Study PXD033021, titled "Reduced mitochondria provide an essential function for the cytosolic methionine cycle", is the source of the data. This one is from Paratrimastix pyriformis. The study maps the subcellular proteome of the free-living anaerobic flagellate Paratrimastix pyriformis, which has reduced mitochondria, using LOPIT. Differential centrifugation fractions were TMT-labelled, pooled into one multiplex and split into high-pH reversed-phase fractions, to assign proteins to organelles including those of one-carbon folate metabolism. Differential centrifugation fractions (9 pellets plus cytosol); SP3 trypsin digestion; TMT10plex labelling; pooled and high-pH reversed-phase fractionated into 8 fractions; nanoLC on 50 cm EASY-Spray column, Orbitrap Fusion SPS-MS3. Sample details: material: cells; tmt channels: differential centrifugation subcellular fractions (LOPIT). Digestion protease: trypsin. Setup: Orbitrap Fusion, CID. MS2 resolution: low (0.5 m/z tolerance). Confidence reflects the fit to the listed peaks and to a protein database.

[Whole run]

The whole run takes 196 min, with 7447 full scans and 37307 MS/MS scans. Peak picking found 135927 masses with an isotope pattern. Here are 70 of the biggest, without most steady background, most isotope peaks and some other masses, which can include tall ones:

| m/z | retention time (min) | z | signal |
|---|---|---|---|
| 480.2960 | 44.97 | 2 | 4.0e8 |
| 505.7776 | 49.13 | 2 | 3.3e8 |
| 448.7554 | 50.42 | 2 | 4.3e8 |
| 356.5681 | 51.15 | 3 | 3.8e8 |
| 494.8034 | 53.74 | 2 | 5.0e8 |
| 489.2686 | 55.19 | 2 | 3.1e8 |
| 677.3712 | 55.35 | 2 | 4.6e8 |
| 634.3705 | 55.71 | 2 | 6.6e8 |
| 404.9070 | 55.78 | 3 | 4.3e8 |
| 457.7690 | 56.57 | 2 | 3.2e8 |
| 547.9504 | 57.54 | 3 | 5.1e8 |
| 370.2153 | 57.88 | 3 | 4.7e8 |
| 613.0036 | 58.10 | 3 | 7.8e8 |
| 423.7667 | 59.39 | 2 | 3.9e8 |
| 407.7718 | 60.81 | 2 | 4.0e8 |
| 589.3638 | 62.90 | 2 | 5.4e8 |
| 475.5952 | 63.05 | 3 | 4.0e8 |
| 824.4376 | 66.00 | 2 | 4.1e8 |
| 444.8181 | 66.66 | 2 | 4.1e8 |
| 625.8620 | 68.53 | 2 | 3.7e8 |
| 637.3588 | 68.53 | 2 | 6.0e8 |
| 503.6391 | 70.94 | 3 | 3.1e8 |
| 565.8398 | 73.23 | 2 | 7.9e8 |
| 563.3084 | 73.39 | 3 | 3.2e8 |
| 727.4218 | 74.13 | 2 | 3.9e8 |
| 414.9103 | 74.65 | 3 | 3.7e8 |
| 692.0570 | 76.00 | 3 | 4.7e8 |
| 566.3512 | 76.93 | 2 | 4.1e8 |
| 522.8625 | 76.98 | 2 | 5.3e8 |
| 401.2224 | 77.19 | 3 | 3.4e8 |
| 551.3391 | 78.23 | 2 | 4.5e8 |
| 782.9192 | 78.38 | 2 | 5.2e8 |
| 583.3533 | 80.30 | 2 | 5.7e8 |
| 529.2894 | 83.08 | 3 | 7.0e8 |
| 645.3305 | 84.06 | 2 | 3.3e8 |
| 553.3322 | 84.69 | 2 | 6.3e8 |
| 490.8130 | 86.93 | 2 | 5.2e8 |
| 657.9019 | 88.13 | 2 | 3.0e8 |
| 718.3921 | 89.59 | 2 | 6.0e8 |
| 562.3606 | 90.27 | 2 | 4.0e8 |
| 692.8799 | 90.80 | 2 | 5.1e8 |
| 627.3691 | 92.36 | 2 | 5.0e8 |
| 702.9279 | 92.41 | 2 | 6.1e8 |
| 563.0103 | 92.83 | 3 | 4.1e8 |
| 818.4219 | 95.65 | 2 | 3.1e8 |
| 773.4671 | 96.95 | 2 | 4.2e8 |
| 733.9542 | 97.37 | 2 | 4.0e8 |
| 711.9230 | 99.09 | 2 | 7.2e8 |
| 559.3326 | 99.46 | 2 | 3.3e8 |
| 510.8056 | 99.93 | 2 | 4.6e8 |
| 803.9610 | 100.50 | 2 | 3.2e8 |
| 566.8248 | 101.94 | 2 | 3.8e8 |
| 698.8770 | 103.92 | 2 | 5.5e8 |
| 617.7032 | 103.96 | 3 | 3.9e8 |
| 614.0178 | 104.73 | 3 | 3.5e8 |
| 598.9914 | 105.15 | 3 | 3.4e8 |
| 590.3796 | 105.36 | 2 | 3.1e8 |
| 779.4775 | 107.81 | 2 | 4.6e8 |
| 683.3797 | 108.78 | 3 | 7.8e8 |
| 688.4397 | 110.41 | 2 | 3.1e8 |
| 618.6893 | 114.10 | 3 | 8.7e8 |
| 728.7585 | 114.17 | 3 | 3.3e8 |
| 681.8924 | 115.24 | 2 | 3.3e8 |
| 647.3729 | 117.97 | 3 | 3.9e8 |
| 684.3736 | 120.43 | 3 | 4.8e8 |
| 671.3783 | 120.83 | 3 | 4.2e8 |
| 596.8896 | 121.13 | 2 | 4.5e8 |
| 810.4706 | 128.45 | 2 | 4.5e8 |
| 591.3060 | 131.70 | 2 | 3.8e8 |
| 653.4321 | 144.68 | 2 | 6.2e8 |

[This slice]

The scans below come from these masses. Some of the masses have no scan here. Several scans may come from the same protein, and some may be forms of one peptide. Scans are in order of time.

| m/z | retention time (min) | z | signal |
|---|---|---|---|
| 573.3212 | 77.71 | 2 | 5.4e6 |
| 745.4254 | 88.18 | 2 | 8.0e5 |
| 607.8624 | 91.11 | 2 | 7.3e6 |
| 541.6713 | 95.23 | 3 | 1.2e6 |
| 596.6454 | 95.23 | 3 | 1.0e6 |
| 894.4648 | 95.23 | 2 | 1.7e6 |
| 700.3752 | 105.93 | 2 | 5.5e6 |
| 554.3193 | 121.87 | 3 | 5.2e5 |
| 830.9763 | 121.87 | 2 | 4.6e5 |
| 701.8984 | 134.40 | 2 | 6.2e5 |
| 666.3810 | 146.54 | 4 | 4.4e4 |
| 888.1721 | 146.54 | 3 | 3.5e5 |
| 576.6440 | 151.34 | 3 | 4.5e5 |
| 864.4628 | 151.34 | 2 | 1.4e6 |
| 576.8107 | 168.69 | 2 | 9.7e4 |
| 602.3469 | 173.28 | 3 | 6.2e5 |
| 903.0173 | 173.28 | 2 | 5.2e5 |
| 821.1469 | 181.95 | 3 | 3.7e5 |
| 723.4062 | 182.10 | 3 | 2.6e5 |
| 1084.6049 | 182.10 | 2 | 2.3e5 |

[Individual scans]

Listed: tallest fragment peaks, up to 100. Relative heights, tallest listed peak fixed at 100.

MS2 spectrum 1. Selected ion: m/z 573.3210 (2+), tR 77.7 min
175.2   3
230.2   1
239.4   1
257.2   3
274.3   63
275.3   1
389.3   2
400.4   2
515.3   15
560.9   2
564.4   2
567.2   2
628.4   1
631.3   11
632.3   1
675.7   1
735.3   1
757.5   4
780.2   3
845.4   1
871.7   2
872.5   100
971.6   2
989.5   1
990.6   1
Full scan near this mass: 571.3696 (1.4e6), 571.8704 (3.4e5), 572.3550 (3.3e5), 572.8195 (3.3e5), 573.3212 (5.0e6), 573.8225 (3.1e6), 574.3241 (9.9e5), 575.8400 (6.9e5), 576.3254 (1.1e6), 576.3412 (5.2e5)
Assignment: [TMT6plex]-AVDLEDVR
Confidence: 0.99
Alternatives: -
Source protein: Adaptor protein complex 1 (AP-1) (PAPYR_3422, A0ABQ8UMI6)
What each peak is: y1 at 175.2; y2-NH3 at 257.2; y2 at 274.3; y3 at 389.3; b3 at 515.3; prec-H2O++ at 564.4; b4 at 628.4; y5 at 631.3; y5 isotope at 632.3; b5 at 757.5; b6 at 872.5; b7 at 971.6

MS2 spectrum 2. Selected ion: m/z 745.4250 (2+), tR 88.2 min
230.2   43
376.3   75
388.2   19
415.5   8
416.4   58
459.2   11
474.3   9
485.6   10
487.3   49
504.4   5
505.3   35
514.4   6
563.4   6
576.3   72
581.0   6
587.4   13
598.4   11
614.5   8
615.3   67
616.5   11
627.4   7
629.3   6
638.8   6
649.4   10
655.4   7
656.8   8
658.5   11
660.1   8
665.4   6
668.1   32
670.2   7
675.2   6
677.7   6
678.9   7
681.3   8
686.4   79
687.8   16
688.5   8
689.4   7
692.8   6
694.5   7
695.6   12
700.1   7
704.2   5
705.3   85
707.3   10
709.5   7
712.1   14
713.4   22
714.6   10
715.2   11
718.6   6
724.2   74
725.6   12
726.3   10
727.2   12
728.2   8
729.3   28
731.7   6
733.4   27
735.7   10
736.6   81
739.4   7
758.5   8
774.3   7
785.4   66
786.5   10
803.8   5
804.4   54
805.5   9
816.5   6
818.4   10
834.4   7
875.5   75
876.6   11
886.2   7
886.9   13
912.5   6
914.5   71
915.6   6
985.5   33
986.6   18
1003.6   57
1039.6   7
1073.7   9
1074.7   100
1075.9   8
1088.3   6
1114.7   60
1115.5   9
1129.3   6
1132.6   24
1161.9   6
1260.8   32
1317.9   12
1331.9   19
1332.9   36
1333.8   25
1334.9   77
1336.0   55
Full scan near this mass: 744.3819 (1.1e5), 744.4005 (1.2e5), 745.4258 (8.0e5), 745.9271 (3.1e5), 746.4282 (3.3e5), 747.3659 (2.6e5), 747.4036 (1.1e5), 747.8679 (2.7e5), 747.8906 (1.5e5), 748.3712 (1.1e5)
Assignment: [TMT6plex]-WAQAVEAEK[TMT6plex]
Confidence: 0.99
Alternatives: -
Source protein: a variant or close relative of Uncharacterized protein (PAPYR_6597, A0ABQ8UKG7)
What each peak is: y1 at 376.3; a1 at 388.2; b1 at 416.4; a2 at 459.2; b2 at 487.3; y2 at 505.3; y3 at 576.3; a3 at 587.4; b3-NH3 at 598.4; b3 at 615.3; b3 isotope at 616.5; b4 at 686.4; y4 at 705.3; prec-H2O++ at 736.6; b5 at 785.4; y5 at 804.4; y5 isotope at 805.5; y6 at 875.5; y6 isotope at 876.6; b6 at 914.5; b6 isotope at 915.6; b7 at 985.5; y7 at 1003.6; y8 at 1074.7; b8 at 1114.7; b8 isotope at 1115.5

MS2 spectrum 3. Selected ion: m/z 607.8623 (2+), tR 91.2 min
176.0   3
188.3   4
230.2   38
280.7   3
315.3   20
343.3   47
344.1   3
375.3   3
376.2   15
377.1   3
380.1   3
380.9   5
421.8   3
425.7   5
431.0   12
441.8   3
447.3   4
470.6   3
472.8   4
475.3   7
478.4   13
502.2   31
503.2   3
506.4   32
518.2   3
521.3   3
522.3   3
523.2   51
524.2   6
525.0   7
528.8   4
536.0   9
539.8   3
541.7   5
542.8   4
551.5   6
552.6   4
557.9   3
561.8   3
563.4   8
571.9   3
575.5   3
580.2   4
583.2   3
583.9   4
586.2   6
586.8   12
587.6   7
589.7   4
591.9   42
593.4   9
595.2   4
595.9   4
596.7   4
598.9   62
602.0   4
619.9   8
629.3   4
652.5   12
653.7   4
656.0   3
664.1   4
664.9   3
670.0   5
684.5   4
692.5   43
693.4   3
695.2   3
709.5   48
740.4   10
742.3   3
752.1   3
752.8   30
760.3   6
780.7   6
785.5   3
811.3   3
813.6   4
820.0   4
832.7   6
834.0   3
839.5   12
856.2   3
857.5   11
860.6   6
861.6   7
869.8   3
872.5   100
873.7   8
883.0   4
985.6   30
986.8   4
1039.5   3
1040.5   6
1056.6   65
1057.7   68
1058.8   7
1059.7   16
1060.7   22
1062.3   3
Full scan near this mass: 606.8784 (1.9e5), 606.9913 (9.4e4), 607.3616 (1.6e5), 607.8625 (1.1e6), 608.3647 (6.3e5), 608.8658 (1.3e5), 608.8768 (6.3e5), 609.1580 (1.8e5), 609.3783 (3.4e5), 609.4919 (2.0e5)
Assignment: no reliable match

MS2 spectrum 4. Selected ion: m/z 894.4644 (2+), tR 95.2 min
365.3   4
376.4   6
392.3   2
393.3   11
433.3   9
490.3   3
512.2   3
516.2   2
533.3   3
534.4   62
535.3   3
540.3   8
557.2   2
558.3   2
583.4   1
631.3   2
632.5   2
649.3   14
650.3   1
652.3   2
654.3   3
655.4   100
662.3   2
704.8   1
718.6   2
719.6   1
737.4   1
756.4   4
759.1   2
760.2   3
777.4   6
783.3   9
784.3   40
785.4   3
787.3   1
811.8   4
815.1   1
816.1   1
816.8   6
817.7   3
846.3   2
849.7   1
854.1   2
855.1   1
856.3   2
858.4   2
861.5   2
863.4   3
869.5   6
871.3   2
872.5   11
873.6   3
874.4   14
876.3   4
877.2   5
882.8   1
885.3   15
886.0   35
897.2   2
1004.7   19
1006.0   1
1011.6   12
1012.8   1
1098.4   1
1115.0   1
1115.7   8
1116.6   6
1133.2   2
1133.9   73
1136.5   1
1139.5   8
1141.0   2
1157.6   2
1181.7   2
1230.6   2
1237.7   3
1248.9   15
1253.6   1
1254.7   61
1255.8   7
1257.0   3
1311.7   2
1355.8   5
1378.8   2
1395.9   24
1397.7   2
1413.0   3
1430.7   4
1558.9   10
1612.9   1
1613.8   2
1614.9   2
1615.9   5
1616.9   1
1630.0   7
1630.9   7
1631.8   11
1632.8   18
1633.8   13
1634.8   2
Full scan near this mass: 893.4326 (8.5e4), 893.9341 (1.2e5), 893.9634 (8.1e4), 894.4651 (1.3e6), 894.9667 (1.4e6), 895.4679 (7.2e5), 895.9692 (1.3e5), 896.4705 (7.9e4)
Assignment: [TMT6plex]-YFDEINQDTGK[TMT6plex]
Confidence: 0.99
Alternatives: -
Source protein: Eukaryotic peptide chain release factor subunit 1 (PAPYR_376, A0ABQ8UVJ1)
What each peak is: a1 at 365.3; y1 at 376.4; b1 at 393.3; y2 at 433.3; a2 at 512.2; y3 at 534.4; y3 isotope at 535.3; b2 at 540.3; y4 at 649.3; y4 isotope at 650.3; b3 at 655.4; a4 at 756.4; y5 at 777.4; b4 at 784.3; b4 isotope at 785.4; a5 at 869.5; y6-NH3 at 874.4; prec-H2O++ at 885.3; y7 at 1004.7; b6 at 1011.6; b6 isotope at 1012.8; y8-H2O at 1115.7; y8 at 1133.9; b7 at 1139.5; b8-NH3 at 1237.7; y9 at 1248.9; b8 at 1254.7; b8 isotope at 1255.8; b9 at 1355.8; y10-NH3 at 1378.8; y10 at 1395.9

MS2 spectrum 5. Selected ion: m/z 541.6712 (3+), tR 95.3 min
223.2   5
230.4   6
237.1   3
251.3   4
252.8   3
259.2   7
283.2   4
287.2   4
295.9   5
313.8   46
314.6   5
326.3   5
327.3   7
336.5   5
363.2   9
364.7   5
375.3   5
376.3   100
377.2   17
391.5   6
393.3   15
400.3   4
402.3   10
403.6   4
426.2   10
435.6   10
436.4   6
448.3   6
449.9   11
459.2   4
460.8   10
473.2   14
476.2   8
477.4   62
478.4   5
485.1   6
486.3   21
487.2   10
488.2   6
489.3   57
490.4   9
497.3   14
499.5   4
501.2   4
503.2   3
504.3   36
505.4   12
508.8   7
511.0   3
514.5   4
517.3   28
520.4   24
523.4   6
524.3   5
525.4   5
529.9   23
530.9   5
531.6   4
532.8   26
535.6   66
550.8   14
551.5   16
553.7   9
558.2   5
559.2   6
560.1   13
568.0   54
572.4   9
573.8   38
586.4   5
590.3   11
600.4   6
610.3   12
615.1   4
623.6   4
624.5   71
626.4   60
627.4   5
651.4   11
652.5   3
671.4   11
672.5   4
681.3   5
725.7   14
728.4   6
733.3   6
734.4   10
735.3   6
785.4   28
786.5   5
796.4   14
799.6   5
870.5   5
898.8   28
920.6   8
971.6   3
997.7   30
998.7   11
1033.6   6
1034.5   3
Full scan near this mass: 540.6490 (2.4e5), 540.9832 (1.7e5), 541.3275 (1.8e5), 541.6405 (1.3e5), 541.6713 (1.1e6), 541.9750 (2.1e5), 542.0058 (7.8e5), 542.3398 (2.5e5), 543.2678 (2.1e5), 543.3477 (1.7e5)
Assignment: [TMT6plex]-AGELQGLVHIK[TMT6plex]
Confidence: 0.99
Alternatives: -
Source protein: Uncharacterized protein (PAPYR_6597, A0ABQ8UKG7)
What each peak is: y3++ at 313.8; y1 at 376.3; y1 isotope at 377.2; b6++ at 393.3; y6++ at 448.3; b7++ at 449.9; y2 at 489.3; y2 isotope at 490.4; b9++ at 568.0; a4 at 572.4; b4 at 600.4; b10++ at 624.5; y3 at 626.4; y3 isotope at 627.4; y4 at 725.7; b5 at 728.4; b6 at 785.4; b6 isotope at 786.5; b8 at 997.7; b8 isotope at 998.7

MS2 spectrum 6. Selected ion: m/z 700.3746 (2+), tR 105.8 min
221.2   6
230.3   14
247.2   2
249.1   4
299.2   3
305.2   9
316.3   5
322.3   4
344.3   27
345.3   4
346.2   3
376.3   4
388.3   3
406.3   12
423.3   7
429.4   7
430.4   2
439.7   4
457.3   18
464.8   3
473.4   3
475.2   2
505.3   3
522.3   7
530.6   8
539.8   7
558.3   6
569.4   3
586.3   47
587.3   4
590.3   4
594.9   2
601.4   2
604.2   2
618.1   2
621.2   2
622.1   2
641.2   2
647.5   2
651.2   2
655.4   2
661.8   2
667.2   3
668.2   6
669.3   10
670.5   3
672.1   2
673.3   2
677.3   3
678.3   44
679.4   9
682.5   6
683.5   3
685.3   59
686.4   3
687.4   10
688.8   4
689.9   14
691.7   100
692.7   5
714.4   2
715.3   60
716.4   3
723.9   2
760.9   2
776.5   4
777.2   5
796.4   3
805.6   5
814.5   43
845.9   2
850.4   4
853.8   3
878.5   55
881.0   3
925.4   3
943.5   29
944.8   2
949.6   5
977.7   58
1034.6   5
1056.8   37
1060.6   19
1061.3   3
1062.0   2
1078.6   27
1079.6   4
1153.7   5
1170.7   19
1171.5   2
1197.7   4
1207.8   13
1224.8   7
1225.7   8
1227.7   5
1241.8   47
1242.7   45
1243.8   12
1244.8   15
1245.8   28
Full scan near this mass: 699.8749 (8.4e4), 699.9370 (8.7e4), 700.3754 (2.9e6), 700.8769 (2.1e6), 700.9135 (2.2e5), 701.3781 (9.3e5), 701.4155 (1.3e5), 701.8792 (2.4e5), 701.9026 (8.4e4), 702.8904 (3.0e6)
Assignment: [TMT6plex]-NLEEYVTFR
Confidence: 0.99
Alternatives: -
Source protein: Alpha/beta hydrolase (PAPYR_7839, A0ABQ8UHB1)
What each peak is: y2-NH3 at 305.2; a1 at 316.3; y2 at 322.3; b1 at 344.3; y3-NH3 at 406.3; y3 at 423.3; a2 at 429.4; b2 at 457.3; y4-NH3 at 505.3; y4 at 522.3; b3-NH3 at 569.4; b3 at 586.3; b3 isotope at 587.3; y5 at 685.3; y5 isotope at 686.4; prec-H2O++ at 691.7; b4 at 715.3; b4 isotope at 716.4; y6-H2O at 796.4; y6 at 814.5; b5 at 878.5; y7 at 943.5; a6 at 949.6; b6 at 977.7; y8 at 1056.8; b7-H2O at 1060.6; b7 at 1078.6; b7 isotope at 1079.6; a8 at 1197.7; b8-H2O at 1207.8; b8 at 1225.7

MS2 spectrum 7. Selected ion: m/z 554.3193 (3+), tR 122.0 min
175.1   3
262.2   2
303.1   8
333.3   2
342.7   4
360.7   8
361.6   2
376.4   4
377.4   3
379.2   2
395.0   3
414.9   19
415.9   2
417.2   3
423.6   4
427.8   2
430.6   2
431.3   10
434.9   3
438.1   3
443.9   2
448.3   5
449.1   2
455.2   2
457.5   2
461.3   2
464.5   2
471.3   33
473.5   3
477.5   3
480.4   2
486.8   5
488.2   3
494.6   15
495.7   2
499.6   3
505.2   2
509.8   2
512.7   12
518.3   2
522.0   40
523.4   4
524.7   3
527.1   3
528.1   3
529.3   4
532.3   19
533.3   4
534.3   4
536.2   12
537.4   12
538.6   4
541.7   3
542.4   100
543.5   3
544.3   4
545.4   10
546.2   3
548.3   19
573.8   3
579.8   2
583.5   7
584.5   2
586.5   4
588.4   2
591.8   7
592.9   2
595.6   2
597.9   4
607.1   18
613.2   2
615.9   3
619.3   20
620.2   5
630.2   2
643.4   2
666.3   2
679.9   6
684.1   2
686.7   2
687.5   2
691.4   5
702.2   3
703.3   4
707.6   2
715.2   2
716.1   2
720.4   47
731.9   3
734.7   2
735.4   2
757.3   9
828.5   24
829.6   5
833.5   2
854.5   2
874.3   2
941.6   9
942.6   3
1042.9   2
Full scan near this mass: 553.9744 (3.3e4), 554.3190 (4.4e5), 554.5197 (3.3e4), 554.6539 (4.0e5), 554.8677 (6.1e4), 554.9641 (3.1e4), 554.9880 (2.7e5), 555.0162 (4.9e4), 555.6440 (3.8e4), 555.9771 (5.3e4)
Assignment: [TMT6plex]-LSVLDAITSTQQR
Confidence: 0.99
Alternatives: -
Source protein: Eukaryotic peptide chain release factor subunit 1 (PAPYR_376, A0ABQ8UVJ1)
What each peak is: y1 at 175.1; y2 at 303.1; y6++ at 360.7; b6++ at 414.9; y7++ at 417.2; y3 at 431.3; b7++ at 471.3; b8++ at 522.0; b3 at 529.3; y4 at 532.3; y4 isotope at 533.3; prec-H2O+++ at 548.3; y5 at 619.3; y5 isotope at 620.2; y6 at 720.4; b5 at 757.3; b6 at 828.5; b6 isotope at 829.6; b7 at 941.6; b7 isotope at 942.6

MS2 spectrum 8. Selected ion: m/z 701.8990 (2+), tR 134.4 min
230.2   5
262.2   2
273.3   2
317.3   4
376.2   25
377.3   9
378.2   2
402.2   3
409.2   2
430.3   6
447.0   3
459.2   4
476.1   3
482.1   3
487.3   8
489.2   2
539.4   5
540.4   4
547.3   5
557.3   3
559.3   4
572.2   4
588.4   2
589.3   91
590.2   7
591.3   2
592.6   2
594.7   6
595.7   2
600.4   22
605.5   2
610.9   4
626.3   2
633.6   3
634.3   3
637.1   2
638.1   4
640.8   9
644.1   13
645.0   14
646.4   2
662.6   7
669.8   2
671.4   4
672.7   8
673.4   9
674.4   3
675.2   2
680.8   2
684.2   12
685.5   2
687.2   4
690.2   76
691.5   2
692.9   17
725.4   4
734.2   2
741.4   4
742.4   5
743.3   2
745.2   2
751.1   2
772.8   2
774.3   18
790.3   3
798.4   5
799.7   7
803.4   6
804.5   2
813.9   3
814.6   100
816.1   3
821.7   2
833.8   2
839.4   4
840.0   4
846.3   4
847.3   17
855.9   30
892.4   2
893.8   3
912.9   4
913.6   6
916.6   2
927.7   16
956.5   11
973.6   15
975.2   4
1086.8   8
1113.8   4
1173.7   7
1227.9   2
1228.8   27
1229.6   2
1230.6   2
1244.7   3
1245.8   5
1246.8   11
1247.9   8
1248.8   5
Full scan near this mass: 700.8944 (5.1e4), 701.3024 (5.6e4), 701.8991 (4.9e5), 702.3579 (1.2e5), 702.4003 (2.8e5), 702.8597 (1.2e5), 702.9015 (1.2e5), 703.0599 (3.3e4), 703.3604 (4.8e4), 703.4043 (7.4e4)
Assignment: [TMT6plex]-SLGLVDLWDR
Confidence: 0.99
Alternatives: -
Source protein: Condensation domain-containing protein (PAPYR_10476, A0ABQ8U7P5)
What each peak is: b1 at 317.3; b2 at 430.3; b3 at 487.3; y4 at 589.3; y4 isotope at 590.2; b4 at 600.4; prec-H2O++ at 692.9; b6 at 814.6; y7 at 916.6; b7 at 927.7; y8-NH3 at 956.5; y8 at 973.6; y9 at 1086.8; b8 at 1113.8; b9 at 1228.8

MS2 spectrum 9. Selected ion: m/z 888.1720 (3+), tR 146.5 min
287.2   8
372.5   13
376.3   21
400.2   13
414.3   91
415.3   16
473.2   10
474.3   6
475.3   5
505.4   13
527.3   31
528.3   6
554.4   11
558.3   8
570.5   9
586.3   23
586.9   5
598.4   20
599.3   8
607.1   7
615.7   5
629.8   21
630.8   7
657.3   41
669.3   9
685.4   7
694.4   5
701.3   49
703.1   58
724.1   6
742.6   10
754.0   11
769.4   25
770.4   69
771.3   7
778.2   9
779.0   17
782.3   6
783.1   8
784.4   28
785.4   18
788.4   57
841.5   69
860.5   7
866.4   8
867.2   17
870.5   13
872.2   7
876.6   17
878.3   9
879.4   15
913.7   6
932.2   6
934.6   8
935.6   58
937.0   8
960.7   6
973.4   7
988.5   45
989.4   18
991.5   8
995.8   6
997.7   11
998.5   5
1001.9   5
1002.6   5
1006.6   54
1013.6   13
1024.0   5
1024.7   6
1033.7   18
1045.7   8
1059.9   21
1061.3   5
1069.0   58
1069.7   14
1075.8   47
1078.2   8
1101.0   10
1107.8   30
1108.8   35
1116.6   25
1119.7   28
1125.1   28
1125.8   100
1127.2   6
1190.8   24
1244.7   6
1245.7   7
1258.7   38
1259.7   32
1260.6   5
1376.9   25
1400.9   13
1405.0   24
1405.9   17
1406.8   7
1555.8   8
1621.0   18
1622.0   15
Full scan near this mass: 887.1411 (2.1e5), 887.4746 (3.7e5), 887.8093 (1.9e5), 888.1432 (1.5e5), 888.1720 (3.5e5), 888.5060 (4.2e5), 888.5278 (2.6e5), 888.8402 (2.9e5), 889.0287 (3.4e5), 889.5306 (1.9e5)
Assignment: [TMT6plex]-LQTLVTQSGTPEAPLDLAALPAAR
Confidence: 0.99
Alternatives: -
Source protein: Uncharacterized protein (PAPYR_6597, A0ABQ8UKG7)
What each peak is: y4 at 414.3; y4 isotope at 415.3; y5 at 527.3; y5 isotope at 528.3; b3-H2O or y11++ at 554.4; y6 at 598.4; y6 isotope at 599.3; y7 at 669.3; b4 at 685.4; y14++ at 703.1; b5 at 784.4; b5 isotope at 785.4; y9-H2O at 879.4; b17-H2O++ at 988.5; b17++ at 997.7; b7 at 1013.6; b19-H2O++ at 1059.9; b19++ at 1069.0; y11 at 1107.8; b20++ at 1125.1; b23++ at 1244.7; b10 at 1258.7; b10 isotope at 1259.7; b13 at 1555.8

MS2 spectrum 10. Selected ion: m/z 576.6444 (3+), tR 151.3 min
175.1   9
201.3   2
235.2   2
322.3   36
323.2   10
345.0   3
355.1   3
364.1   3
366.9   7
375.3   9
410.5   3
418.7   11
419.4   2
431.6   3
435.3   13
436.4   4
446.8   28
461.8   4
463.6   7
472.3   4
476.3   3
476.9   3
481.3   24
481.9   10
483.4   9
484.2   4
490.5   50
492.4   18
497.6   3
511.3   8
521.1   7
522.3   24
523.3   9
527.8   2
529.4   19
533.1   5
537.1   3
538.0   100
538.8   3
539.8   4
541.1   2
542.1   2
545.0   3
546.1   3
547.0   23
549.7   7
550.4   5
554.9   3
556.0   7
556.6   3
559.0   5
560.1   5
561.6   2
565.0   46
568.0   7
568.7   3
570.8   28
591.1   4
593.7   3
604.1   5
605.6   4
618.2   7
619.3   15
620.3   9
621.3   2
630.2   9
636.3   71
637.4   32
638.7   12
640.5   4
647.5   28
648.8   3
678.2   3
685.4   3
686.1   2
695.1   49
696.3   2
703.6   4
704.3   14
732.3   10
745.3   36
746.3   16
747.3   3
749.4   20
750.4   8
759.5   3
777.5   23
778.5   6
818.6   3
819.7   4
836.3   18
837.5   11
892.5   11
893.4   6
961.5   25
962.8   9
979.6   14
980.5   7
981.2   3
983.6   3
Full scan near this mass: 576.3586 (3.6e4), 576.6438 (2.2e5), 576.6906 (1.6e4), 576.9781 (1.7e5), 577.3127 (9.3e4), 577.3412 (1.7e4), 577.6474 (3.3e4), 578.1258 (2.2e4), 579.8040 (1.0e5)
Assignment: [TMT6plex]-DALTDFSINSLFR
Confidence: 0.99
Alternatives: -
Source protein: Uncharacterized protein (PAPYR_6597, A0ABQ8UKG7)
What each peak is: y1 at 175.1; y2 at 322.3; y6++ at 375.3; y7++ at 418.7; y3 at 435.3; y3 isotope at 436.4; b6++ at 446.8; b7-H2O++ at 481.3; y8-H2O++ at 483.4; b7++ at 490.5; y8++ at 492.4; b3-H2O at 511.3; y4 at 522.3; y4 isotope at 523.3; b3 at 529.4; b8-H2O++ at 538.0; b8++ at 547.0; prec-H2O+++ at 570.8; y5-NH3 at 619.3; b4 at 630.2; y5 at 636.3; y5 isotope at 637.4; b10++ at 647.5; b11-H2O++ at 695.1; b11++ at 704.3; b5 at 745.3; b5 isotope at 746.3; y6 at 749.4; y6 isotope at 750.4; b12++ at 777.5; y7 at 836.3; y7 isotope at 837.5; b6 at 892.5; b6 isotope at 893.4; b7-H2O at 961.5; b7 at 979.6; b7 isotope at 980.5; y8 at 983.6

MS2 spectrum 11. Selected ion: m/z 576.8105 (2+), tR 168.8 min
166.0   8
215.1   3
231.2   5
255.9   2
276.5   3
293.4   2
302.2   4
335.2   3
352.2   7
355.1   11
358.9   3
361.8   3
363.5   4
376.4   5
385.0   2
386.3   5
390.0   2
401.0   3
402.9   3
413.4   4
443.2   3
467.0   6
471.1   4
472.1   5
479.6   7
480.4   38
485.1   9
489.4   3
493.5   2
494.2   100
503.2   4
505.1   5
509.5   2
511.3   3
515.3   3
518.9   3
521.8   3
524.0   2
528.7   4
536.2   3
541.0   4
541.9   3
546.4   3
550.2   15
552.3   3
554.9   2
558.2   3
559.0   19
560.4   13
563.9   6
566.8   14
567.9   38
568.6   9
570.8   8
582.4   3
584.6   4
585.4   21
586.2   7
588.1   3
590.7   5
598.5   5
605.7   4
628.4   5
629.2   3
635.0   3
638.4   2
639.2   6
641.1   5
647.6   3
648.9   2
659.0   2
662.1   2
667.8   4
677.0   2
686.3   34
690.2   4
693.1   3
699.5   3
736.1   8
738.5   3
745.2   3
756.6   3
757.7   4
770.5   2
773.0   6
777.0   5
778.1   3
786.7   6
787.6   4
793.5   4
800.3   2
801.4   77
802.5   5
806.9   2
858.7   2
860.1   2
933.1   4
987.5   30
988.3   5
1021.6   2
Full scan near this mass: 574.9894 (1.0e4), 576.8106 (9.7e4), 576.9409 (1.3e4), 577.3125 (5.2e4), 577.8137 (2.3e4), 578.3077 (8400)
Assignment: [TMT6plex]-ELITDWF
Confidence: 0.98
Alternatives: -
Source protein: Eukaryotic peptide chain release factor subunit 1 (PAPYR_376, A0ABQ8UVJ1)
What each peak is: y1 at 166.0; y2 at 352.2; y3 at 467.0; b2 at 472.1; y4-H2O at 550.2; prec-H2O++ at 567.9; b3 at 585.4; b3 isotope at 586.2; b4 at 686.3; b5 at 801.4; b5 isotope at 802.5; b6 at 987.5; b6 isotope at 988.3

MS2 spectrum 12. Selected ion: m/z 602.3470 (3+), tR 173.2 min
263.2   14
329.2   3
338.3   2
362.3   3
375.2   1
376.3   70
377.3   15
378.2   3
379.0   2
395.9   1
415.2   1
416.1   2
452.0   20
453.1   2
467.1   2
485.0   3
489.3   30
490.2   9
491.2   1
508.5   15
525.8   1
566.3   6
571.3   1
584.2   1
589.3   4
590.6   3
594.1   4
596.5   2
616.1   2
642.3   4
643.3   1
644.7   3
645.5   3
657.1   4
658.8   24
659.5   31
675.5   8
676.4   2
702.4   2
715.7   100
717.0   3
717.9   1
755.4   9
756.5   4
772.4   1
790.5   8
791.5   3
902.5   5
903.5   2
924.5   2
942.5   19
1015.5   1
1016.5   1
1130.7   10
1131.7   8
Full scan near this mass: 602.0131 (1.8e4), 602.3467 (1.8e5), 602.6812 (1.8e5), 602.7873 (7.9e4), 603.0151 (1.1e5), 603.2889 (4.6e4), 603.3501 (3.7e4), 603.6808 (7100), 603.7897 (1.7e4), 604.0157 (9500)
Assignment: [TMT6plex]-DPEALFLDWLK[TMT6plex]
Confidence: 0.99
Alternatives: -
Source protein: Rubisco LSMT substrate-binding domain-containing protein (PAPYR_4681, A0ABQ8UNT8)
What each peak is: y1 at 376.3; y1 isotope at 377.3; b6++ at 452.0; y2 at 489.3; y2 isotope at 490.2; b7++ at 508.5; b3 at 571.3; b4 at 642.3; b4 isotope at 643.3; b9++ at 658.8; y3 at 675.5; y3 isotope at 676.4; b10++ at 715.7; b5 at 755.4; b5 isotope at 756.5; y4 at 790.5; y4 isotope at 791.5; b6 at 902.5; b8 at 1130.7; b8 isotope at 1131.7

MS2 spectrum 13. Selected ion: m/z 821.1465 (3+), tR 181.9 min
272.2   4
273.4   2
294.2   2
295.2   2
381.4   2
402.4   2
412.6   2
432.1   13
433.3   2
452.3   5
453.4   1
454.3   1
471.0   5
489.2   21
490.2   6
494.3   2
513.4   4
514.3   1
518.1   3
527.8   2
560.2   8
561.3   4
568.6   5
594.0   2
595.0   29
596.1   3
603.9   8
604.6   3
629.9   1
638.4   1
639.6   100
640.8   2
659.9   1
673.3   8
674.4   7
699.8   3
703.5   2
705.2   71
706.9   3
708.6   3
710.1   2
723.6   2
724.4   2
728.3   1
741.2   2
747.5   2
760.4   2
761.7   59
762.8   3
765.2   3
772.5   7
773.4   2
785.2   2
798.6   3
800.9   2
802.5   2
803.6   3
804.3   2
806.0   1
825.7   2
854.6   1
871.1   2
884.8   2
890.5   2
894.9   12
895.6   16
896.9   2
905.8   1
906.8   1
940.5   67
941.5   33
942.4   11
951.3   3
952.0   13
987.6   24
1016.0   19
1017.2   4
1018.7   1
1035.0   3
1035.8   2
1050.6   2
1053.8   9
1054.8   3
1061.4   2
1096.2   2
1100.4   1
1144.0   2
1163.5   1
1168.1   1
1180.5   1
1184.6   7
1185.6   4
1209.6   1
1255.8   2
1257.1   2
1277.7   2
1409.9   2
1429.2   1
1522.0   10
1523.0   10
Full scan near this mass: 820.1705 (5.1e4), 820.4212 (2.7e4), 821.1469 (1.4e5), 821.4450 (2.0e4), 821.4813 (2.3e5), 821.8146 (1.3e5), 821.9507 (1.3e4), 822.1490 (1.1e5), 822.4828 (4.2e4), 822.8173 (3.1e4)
Assignment: [TMT6plex]-LGLPLTPITAAMIPAVLAGC[Carbamidomethyl]PR
Confidence: 0.99
Alternatives: -
Source protein: Uncharacterized protein (PAPYR_6597, A0ABQ8UKG7)
What each peak is: y2 at 272.2; y3 at 432.1; y3 isotope at 433.3; y4 at 489.2; y4 isotope at 490.2; b3 at 513.4; b3 isotope at 514.3; y5 at 560.2; b10++ at 603.9; b11++ at 639.6; y6 at 673.3; b12++ at 705.2; b5 at 723.6; b13++ at 761.7; y7 at 772.5; y7 isotope at 773.4; b16++ at 894.9; y9 at 940.5; y9 isotope at 941.5; b17++ at 952.0; b18++ at 987.6; b19++ at 1016.0; y10 at 1053.8; y10 isotope at 1054.8; y11 at 1184.6; y11 isotope at 1185.6; y12 at 1255.8; b13 at 1522.0

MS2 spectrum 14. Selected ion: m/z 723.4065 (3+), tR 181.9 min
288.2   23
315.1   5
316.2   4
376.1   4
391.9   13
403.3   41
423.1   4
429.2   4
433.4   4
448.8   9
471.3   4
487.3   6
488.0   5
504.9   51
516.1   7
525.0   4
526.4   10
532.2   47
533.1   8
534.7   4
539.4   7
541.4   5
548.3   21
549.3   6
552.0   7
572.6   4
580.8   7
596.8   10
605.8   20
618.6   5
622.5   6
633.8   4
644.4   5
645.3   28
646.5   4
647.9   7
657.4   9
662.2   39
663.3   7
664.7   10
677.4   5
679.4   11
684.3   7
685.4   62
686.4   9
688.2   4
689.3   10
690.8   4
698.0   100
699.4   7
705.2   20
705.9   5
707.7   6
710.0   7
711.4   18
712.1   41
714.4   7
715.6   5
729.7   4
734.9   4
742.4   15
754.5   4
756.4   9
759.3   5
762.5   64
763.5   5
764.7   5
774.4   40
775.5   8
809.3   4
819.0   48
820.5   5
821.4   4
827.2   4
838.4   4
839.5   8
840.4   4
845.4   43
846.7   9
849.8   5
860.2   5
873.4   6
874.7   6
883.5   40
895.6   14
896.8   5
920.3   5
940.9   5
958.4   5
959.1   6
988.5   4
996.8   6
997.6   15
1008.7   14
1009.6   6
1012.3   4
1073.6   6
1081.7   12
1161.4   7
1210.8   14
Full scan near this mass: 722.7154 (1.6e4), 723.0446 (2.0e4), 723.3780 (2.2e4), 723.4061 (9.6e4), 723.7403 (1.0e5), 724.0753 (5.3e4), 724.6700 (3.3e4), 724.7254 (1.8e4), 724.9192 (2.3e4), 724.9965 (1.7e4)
Assignment: [TMT6plex]-LGGDIPLLSDLAELEDLR
Confidence: 0.99
Alternatives: -
Source protein: Uncharacterized protein (PAPYR_6597, A0ABQ8UKG7)
What each peak is: y2 at 288.2; b6++ at 391.9; y3 at 403.3; b8++ at 504.9; y4 at 532.2; y4 isotope at 533.1; b9++ at 548.3; y10++ at 580.8; b10-H2O++ at 596.8; b10++ at 605.8; y5 at 645.3; y5 isotope at 646.5; a5 at 657.4; b11++ at 662.2; b5 at 685.4; b5 isotope at 686.4; b12++ at 698.0; y13++ at 742.4; y6-H2O at 756.4; b13++ at 762.5; y6 at 774.4; y6 isotope at 775.5; b14++ at 819.0; y7 at 845.4; b15++ at 883.5; b7 at 895.6; b7 isotope at 896.8; y8 at 958.4; b17++ at 997.6; b8 at 1008.7; b8 isotope at 1009.6; y9 at 1073.6; b10 at 1210.8

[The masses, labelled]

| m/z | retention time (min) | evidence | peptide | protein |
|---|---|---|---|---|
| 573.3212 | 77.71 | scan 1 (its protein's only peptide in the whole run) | [TMT6plex]-AVDLEDVR | Adaptor protein complex 1 (AP-1) (A0ABQ8UMI6) (rests on one peptide) |
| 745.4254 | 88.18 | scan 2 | [TMT6plex]-WAQAVEAEK[TMT6plex] | a variant or close relative of Uncharacterized protein (A0ABQ8UKG7) |
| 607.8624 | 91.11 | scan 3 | not assigned | - |
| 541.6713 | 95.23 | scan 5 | [TMT6plex]-AGELQGLVHIK[TMT6plex] | Uncharacterized protein (A0ABQ8UKG7) |
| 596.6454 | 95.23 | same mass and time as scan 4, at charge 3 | [TMT6plex]-YFDEINQDTGK[TMT6plex] | Eukaryotic peptide chain release factor subunit 1 (A0ABQ8UVJ1) |
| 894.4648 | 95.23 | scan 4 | [TMT6plex]-YFDEINQDTGK[TMT6plex] | Eukaryotic peptide chain release factor subunit 1 (A0ABQ8UVJ1) |
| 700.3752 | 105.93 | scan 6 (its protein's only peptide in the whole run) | [TMT6plex]-NLEEYVTFR | Alpha/beta hydrolase (A0ABQ8UHB1) (rests on one peptide) |
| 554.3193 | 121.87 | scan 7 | [TMT6plex]-LSVLDAITSTQQR | Eukaryotic peptide chain release factor subunit 1 (A0ABQ8UVJ1) |
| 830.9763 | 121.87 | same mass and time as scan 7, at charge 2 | [TMT6plex]-LSVLDAITSTQQR | Eukaryotic peptide chain release factor subunit 1 (A0ABQ8UVJ1) |
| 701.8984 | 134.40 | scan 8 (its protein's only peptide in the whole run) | [TMT6plex]-SLGLVDLWDR | Condensation domain-containing protein (A0ABQ8U7P5) (rests on one peptide) |
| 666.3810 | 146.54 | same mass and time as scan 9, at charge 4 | [TMT6plex]-LQTLVTQSGTPEAPLDLAALPAAR | Uncharacterized protein (A0ABQ8UKG7) |
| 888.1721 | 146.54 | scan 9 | [TMT6plex]-LQTLVTQSGTPEAPLDLAALPAAR | Uncharacterized protein (A0ABQ8UKG7) |
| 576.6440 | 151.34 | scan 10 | [TMT6plex]-DALTDFSINSLFR | Uncharacterized protein (A0ABQ8UKG7) |
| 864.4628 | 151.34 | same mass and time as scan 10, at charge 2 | [TMT6plex]-DALTDFSINSLFR | Uncharacterized protein (A0ABQ8UKG7) |
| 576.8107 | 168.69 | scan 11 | [TMT6plex]-ELITDWF | Eukaryotic peptide chain release factor subunit 1 (A0ABQ8UVJ1) |
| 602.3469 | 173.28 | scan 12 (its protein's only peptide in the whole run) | [TMT6plex]-DPEALFLDWLK[TMT6plex] | Rubisco LSMT substrate-binding domain-containing protein (A0ABQ8UNT8) (rests on one peptide) |
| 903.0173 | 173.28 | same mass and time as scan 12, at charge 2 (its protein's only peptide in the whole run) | [TMT6plex]-DPEALFLDWLK[TMT6plex] | Rubisco LSMT substrate-binding domain-containing protein (A0ABQ8UNT8) (rests on one peptide) |
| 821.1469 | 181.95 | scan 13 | [TMT6plex]-LGLPLTPITAAMIPAVLAGC[Carbamidomethyl]PR | Uncharacterized protein (A0ABQ8UKG7) |
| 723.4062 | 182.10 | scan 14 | [TMT6plex]-LGGDIPLLSDLAELEDLR | Uncharacterized protein (A0ABQ8UKG7) |
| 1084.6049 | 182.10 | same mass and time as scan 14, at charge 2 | [TMT6plex]-LGGDIPLLSDLAELEDLR | Uncharacterized protein (A0ABQ8UKG7) |

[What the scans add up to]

- Scans 2, 5, 9, 10, 13 and 14: 6 peptides of Uncharacterized protein (PAPYR_6597, A0ABQ8UKG7) or of its close relatives.
- Scans 4, 7 and 11: 3 peptides of Eukaryotic peptide chain release factor subunit 1 (PAPYR_376, A0ABQ8UVJ1). These scans cover residues 93-105, 313-323 and 394-400 of its 546 residues.